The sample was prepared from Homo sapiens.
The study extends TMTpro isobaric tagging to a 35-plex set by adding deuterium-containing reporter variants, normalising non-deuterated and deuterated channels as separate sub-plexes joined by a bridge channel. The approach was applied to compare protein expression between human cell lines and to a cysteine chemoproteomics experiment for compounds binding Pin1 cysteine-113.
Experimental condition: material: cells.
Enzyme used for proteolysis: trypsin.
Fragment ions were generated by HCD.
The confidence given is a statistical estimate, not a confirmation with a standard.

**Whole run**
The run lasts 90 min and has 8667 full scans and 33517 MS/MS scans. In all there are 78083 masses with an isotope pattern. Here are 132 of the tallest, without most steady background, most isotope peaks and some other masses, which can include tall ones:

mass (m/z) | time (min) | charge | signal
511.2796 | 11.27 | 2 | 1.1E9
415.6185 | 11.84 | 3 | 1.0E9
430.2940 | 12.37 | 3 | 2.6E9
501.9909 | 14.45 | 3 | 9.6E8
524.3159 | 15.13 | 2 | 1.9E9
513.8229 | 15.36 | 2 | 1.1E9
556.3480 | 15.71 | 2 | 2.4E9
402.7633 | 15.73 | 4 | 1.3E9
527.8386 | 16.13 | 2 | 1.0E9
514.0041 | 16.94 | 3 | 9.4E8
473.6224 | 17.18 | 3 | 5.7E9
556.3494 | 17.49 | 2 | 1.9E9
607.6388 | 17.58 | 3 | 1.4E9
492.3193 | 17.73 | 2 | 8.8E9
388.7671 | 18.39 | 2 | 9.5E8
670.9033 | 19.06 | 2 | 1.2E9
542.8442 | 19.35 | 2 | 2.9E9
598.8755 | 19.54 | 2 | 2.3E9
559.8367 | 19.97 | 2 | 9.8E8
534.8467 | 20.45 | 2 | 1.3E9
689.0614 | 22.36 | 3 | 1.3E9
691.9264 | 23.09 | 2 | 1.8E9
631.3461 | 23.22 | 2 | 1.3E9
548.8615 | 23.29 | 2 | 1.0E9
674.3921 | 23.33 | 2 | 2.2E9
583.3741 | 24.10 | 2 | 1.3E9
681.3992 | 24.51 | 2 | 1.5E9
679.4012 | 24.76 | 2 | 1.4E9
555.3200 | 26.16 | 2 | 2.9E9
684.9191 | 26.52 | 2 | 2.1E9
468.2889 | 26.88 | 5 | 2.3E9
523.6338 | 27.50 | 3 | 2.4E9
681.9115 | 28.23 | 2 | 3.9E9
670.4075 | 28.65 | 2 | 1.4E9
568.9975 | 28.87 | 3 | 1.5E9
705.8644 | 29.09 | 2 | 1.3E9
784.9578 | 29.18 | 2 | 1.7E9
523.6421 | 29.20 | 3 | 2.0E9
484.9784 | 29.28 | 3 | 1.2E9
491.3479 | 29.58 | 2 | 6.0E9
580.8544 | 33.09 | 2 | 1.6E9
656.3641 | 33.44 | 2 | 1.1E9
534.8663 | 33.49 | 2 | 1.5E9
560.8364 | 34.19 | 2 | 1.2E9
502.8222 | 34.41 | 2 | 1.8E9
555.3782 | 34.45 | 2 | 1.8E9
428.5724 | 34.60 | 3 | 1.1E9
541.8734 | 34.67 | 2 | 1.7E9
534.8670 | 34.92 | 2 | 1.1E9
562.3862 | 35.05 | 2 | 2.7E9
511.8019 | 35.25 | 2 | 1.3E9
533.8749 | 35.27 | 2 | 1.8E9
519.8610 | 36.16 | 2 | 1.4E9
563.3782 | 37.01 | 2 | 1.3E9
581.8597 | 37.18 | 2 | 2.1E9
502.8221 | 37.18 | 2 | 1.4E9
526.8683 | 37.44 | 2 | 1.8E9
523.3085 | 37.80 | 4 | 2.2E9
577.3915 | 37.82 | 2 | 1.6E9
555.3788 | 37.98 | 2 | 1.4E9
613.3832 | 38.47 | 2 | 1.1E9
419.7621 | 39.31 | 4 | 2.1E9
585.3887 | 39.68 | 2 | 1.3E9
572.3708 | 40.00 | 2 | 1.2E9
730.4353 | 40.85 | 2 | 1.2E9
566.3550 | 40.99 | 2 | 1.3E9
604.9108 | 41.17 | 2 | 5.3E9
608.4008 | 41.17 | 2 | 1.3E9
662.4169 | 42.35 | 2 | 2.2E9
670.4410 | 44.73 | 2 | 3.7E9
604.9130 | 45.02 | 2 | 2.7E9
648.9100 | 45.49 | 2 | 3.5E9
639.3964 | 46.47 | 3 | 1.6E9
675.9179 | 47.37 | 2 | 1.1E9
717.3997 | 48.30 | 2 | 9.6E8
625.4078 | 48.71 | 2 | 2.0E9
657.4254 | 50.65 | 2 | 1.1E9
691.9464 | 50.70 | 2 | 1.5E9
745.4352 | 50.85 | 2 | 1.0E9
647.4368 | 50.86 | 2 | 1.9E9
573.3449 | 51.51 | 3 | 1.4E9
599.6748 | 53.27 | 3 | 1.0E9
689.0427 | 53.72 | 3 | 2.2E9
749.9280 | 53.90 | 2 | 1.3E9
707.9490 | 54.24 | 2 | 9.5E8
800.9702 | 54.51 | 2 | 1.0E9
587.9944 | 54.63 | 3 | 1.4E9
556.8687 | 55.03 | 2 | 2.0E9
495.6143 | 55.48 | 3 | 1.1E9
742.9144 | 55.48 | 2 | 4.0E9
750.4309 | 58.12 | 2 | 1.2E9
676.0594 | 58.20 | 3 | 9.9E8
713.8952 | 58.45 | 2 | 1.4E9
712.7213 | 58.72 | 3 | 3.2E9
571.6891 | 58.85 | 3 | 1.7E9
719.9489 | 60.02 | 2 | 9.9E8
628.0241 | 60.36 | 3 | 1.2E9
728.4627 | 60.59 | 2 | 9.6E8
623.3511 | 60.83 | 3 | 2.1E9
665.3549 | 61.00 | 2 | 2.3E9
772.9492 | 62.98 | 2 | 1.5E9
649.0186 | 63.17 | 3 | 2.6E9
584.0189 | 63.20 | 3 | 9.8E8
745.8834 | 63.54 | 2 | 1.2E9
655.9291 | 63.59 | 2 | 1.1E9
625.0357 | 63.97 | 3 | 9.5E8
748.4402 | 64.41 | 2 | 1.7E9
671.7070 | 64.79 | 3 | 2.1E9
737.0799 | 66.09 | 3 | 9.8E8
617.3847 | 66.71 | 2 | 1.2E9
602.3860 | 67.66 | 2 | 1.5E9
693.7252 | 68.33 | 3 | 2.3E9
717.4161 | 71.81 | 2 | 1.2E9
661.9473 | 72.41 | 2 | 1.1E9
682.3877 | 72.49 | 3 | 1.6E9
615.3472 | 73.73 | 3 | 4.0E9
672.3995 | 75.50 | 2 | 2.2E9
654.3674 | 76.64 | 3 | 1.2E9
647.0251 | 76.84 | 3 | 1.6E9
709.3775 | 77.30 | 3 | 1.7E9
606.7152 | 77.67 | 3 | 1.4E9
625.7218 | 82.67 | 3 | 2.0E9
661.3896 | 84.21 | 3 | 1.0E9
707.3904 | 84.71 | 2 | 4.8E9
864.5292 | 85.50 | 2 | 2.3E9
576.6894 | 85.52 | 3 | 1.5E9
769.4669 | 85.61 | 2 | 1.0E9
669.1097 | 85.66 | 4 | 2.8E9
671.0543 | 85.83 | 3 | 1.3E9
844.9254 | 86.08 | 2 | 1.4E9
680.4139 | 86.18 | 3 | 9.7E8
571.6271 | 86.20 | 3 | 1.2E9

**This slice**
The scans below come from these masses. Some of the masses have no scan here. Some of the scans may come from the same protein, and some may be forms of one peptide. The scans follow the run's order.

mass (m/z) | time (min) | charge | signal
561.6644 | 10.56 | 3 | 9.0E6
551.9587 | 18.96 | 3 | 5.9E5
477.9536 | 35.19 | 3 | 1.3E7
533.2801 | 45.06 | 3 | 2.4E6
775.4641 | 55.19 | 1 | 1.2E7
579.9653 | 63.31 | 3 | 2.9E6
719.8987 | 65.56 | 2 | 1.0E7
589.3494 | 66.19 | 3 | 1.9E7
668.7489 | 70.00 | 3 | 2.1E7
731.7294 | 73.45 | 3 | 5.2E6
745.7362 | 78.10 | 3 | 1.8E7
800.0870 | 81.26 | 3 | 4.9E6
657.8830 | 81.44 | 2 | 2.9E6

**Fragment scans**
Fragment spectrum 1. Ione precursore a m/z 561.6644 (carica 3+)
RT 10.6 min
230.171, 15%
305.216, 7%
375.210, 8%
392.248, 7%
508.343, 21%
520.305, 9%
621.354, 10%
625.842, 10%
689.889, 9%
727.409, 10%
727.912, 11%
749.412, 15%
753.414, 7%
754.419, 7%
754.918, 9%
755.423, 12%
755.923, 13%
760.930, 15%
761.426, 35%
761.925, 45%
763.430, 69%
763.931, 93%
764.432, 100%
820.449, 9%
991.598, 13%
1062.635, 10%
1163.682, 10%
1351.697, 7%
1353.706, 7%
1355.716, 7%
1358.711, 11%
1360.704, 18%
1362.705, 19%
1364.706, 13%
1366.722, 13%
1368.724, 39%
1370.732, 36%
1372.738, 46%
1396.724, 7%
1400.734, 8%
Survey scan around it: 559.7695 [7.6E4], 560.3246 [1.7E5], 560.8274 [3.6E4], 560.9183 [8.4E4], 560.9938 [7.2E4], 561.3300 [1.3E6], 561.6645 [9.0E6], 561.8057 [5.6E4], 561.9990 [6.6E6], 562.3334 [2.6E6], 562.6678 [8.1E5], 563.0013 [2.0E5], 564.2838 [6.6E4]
Matched peaks:
305.22,intact tag
392.25,b1
508.34,y2
520.31,b3
621.35,b4
749.41,b6
820.45,b7
991.60,y8
1062.64,y9
1163.68,y10
Interpretation: [+304.2071]-SGATAGAAGGR[+14.0157]GK[+304.2071] (35%); else another sequence or form (65%)

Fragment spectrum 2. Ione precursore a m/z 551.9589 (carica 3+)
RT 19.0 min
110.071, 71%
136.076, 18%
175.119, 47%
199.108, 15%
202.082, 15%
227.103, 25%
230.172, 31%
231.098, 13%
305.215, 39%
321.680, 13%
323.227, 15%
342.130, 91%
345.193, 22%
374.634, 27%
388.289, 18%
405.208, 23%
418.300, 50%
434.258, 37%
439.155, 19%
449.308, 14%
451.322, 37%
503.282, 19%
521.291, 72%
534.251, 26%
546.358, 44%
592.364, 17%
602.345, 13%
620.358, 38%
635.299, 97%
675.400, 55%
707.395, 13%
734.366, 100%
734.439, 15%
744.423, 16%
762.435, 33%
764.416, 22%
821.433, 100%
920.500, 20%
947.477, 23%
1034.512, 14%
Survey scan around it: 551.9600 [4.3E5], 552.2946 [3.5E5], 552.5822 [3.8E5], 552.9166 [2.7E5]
Matched peaks:
175.12,y1
202.08,int. SGG
231.10,int. TE
305.22,intact tag
405.21,y3
434.26,b1
503.28,b2-H2O
521.29,b2
534.25,y4
592.36,a3
602.35,b3-H2O
620.36,b3
635.30,y5
707.40,b4
734.37,y6
764.42,b5
821.43,b6
920.50,b7
947.48,y9
1034.51,y10
Interpretation: [+304.2071]-ESVSGGVVTETER (99%)

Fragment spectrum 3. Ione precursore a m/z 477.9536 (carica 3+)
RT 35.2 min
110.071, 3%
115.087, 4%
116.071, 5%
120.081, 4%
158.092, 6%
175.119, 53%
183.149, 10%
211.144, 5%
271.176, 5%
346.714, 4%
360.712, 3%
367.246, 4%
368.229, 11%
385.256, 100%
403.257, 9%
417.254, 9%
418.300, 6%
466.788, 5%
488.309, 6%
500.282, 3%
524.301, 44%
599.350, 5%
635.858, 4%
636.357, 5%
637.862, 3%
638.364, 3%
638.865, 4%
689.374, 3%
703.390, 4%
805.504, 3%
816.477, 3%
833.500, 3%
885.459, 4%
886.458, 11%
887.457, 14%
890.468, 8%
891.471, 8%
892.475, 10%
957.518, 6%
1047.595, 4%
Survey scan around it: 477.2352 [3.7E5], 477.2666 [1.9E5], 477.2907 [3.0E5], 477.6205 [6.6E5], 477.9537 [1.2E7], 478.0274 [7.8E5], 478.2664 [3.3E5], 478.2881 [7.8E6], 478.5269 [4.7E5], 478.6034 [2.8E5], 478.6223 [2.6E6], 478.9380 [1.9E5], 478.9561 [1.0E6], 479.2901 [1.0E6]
Matched peaks:
158.09,y1-NH3
175.12,y1
183.15,int. PL-CO
211.14,int. PL
271.18,y2-NH3
360.71,b4²⁺
367.25,y3-H2O
368.23,y3-NH3
385.26,y3
417.25,b5²⁺
466.79,b6²⁺
500.28,y4
524.30,b7²⁺
599.35,y5
703.39,b4-NH3
805.50,a5
816.48,b5-NH3
833.50,b5
957.52,y9
1047.60,b7
Interpretation: [+304.2071]-R[+14.0157]GGMIVDPLR (90%)

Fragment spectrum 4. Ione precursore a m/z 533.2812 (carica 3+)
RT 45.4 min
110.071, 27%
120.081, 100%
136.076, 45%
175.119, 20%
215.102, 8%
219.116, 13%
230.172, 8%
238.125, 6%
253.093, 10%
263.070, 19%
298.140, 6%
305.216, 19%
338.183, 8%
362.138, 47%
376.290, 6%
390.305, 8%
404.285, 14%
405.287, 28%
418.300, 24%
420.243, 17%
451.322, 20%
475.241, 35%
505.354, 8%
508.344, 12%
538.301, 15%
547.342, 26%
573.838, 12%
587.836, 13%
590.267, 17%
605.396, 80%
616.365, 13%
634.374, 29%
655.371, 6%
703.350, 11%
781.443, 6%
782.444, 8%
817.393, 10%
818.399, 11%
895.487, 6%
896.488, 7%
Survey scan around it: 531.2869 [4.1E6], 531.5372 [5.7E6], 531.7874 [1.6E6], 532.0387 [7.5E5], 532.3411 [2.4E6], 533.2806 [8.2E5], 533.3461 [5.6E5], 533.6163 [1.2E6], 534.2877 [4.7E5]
Matched peaks:
110.07,imm H
120.08,imm F
136.08,imm Y
175.12,y1
238.13,y3²⁺
253.09,int. DH
305.22,intact tag
338.18,y2
390.31,a1
418.30,b1
475.24,y3
547.34,b2
590.27,y4
616.37,b3-H2O
634.37,b3
703.35,y5
781.44,b4
817.39,y6
895.49,b5
Interpretation: [+304.2071]-IESFNIDHYR (99%)

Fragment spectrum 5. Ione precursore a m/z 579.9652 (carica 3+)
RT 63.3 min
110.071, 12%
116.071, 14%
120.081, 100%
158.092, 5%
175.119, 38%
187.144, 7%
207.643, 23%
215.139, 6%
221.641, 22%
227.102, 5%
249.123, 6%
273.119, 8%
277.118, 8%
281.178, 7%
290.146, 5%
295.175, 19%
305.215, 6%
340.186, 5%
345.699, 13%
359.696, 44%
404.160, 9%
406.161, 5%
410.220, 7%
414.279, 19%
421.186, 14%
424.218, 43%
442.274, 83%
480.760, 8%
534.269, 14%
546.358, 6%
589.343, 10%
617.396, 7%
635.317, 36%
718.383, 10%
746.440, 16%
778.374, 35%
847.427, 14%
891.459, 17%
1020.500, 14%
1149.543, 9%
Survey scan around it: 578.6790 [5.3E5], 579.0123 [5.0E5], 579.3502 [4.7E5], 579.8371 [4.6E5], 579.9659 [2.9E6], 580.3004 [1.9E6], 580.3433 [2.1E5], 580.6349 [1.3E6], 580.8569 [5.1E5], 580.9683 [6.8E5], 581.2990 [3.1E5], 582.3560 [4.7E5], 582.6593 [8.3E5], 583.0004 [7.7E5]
Matched peaks:
110.07,imm H
120.08,imm F
158.09,y1-NH3
175.12,y1
273.12,y2-NH3
290.15,y2
295.18,b2²⁺
305.22,intact tag
359.70,b3²⁺
424.22,b4²⁺
480.76,b5²⁺
589.34,b2
718.38,b3
847.43,b4
Interpretation: [+304.2071]-FHEEILPMFDR (65%); else [+304.2071]-HFEEILPMFDR (20%); else another sequence or form (15%)
The peaks leave doubt about the order of one residue pair.

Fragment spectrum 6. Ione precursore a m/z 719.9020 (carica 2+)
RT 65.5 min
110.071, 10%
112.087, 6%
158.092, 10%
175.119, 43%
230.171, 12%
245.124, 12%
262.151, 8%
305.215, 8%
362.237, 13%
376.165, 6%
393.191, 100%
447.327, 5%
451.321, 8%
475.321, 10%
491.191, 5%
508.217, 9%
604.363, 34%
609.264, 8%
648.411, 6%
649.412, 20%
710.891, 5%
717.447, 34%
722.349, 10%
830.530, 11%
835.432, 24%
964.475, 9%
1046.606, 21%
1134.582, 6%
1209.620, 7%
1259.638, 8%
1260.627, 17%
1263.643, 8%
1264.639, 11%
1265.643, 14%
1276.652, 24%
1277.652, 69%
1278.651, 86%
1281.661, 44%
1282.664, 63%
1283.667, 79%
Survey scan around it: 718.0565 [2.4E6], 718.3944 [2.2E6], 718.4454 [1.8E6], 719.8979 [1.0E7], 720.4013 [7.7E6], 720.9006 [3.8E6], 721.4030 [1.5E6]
Matched peaks:
112.09,imm R-NH3
158.09,y1-NH3
175.12,y1
245.12,y2-NH3
262.15,y2
305.22,intact tag
362.24,b1
376.17,y3-NH3
393.19,y3
447.33,a2
475.32,b2
491.19,y4-NH3
508.22,y4
604.36,b3
609.26,y5
710.89,prec-H2O²⁺
717.45,b4
722.35,y6
830.53,b5
835.43,y7
964.48,y8
1046.61,b7
Interpretation: [+304.2071]-GIEILTDMSR (99%)

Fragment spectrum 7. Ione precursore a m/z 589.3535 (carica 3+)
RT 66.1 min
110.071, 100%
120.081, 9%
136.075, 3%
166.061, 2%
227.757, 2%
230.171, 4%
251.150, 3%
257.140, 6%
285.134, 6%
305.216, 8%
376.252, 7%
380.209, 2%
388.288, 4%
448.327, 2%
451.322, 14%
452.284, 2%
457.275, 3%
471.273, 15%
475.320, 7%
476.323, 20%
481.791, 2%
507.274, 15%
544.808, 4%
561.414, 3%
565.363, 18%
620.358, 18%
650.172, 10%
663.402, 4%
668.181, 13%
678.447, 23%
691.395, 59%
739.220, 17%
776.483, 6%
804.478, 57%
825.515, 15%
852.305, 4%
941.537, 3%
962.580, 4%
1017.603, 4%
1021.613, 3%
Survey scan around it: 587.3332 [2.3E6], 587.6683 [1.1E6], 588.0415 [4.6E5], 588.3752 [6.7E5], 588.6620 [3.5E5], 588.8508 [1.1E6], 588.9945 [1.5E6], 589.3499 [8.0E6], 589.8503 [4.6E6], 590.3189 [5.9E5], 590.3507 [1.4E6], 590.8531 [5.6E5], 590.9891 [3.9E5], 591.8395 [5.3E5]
Matched peaks:
110.07,imm H
120.08,imm F
251.15,int. LH
257.14,int. HF-CO
285.13,int. HF
305.22,intact tag
451.32,y1
471.27,b6²⁺
481.79,y5²⁺
507.27,b2
544.81,b7²⁺
565.36,y2
620.36,b3
663.40,a4
678.45,y3
691.40,b4
776.48,a5
804.48,b5
825.52,y4
941.54,b6
962.58,y5
Interpretation: [+304.2071]-SDLALHFLNK[+304.2071] (99%)

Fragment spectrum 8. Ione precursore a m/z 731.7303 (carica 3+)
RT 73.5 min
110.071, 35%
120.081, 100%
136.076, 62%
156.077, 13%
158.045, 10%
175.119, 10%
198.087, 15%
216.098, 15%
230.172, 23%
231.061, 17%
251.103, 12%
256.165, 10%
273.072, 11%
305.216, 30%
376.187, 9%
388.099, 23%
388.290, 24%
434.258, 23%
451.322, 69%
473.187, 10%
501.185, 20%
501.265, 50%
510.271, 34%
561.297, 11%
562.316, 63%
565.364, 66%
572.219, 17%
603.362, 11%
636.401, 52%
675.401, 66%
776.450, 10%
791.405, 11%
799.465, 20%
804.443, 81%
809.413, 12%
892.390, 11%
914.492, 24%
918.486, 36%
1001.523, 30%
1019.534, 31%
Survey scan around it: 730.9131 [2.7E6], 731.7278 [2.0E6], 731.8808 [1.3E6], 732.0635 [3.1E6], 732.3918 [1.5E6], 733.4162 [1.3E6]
Matched peaks:
120.08,imm F
136.08,imm Y
198.09,int. NT-H2O
216.10,int. NT
305.22,intact tag
376.19,int. FLD
434.26,b1
451.32,y1
562.32,b2
565.36,y2
636.40,y3
675.40,b3
776.45,a4
799.47,y4
804.44,b4
914.49,y5
918.49,b5
1001.52,b6-H2O
1019.53,b6
Interpretation: [+304.2071]-EQLENTFLDYANK[+304.2071] (99%)

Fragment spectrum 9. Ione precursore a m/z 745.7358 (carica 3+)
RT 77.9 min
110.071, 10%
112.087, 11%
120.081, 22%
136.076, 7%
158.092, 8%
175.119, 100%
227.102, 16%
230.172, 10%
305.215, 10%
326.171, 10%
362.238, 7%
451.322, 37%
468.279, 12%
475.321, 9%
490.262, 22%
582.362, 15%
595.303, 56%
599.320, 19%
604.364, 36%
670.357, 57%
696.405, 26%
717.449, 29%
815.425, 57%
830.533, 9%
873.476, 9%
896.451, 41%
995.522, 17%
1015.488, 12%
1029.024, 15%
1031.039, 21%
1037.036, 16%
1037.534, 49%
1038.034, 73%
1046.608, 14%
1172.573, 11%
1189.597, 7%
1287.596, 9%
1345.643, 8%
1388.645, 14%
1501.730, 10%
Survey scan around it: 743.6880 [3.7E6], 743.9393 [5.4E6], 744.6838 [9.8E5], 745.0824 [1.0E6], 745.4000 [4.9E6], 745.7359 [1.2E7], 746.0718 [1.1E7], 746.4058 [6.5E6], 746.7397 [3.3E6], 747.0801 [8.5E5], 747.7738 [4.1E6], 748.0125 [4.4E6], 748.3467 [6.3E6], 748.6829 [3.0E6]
Relative to scan 6, this peptide measures about 796.40 Da heavier. Recurring here: scan 6's b1, b2, b3, b4, b5, b7 and y1. Shifted by that mass: that scan's y3 to 1189.60 (y10 here).
Matched peaks:
112.09,imm R-NH3
158.09,y1-NH3
175.12,y1
305.22,intact tag
326.17,int. PVE
362.24,b1
475.32,b2
490.26,y4
595.30,y10²⁺
604.36,b3
717.45,b4
815.43,y7
830.53,b5
873.48,b13²⁺
1031.04,b16²⁺
1046.61,b7
1172.57,y10-NH3
1189.60,y10
1287.60,y11-NH3
1388.65,y12-NH3
1501.73,y13-NH3
Interpretation: [+304.2071]-GIEILTDMSRPVELSDR (99%)

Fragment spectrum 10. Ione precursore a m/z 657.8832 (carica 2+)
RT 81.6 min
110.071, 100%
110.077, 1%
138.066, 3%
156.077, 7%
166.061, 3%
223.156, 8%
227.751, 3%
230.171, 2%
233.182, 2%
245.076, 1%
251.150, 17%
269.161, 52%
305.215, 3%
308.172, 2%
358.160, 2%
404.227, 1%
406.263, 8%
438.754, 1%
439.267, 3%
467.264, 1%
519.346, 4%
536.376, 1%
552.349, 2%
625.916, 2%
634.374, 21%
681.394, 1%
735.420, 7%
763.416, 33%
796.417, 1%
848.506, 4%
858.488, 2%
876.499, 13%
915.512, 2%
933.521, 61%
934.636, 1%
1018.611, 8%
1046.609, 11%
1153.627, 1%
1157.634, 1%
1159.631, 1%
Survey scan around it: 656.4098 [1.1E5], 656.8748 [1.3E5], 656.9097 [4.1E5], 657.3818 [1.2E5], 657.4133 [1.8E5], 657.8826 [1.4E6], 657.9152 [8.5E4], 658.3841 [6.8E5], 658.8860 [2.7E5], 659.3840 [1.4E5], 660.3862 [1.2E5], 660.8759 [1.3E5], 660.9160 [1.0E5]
Matched peaks:
110.07,imm H
245.08,int. DE
251.15,y2-H2O
269.16,y2
305.22,intact tag
308.17,int. GIH
358.16,int. LDE
406.26,b1
439.27,y4
519.35,b2
552.35,y5
634.37,b3
681.39,y6
735.42,a4
763.42,b4
796.42,y7
848.51,a5
858.49,b5-H2O
876.50,b5
915.51,b6-H2O
933.52,b6
1018.61,a7
1046.61,b7
Interpretation: [+304.2071]-TLDELGIHL (99%)

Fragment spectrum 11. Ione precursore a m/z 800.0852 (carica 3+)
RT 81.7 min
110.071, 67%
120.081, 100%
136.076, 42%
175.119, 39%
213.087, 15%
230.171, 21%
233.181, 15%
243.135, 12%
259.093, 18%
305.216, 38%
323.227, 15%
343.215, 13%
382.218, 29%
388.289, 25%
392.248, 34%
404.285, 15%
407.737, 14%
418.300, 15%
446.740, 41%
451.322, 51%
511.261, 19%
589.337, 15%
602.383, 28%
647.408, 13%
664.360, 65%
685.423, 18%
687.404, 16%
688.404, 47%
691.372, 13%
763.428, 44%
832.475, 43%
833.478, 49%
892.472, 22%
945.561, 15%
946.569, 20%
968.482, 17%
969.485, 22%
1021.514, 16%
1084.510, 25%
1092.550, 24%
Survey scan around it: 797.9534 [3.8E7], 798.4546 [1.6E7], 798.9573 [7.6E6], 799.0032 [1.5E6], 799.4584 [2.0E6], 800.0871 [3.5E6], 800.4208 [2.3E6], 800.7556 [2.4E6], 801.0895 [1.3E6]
Matched peaks:
136.08,imm Y
175.12,y1
305.22,intact tag
392.25,b1
602.38,b3
685.42,b4-H2O
691.37,y7
832.48,b5
945.56,b6
968.48,y10
Interpretation: [+304.2071]-SPITELLEQN[+0.9840]GGYGSATLSR (75%); else another sequence or form (25%)

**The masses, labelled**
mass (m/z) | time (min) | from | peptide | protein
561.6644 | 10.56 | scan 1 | [+304.2071]-SGATAGAAGGR[+14.0157]GK[+304.2071] (only a guess) | CCT4, if the peptide is right
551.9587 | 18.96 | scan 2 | [+304.2071]-ESVSGGVVTETER | VPS13B
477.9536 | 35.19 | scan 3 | [+304.2071]-R[+14.0157]GGMIVDPLR | PSMF1
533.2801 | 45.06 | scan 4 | [+304.2071]-IESFNIDHYR | VPS13B
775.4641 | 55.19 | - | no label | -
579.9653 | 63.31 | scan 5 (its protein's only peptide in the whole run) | [+304.2071]-FHEEILPMFDR (uncertain) | PDE6B, if the peptide is right (rests on one peptide)
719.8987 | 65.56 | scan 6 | [+304.2071]-GIEILTDMSR | CCT4
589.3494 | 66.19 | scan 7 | [+304.2071]-SDLALHFLNK[+304.2071] | CCT4
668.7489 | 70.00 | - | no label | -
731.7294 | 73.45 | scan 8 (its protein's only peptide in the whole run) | [+304.2071]-EQLENTFLDYANK[+304.2071] | CALHM5 (rests on one peptide)
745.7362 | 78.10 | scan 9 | [+304.2071]-GIEILTDMSRPVELSDR | CCT4
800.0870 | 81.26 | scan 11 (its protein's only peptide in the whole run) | [+304.2071]-SPITELLEQN[+0.9840]GGYGSATLSR (uncertain) | GAK, if the peptide is right (rests on one peptide)
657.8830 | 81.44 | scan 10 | [+304.2071]-TLDELGIHL | EFTUD2

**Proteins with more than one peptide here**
- Scans 2 and 4: 2 peptides of Intermembrane lipid transfer protein VPS13B (VPS13B, Q7Z7G8). These scans cover residues 1375-1384 and 1649-1661 of its 4022 residues.
- Scans 6, 7 and 9: 3 peptides of T-complex protein 1 subunit delta (CCT4, P50991). These scans cover residues 144-160 and 310-319 of its 539 residues. Scan 1 may belong here too.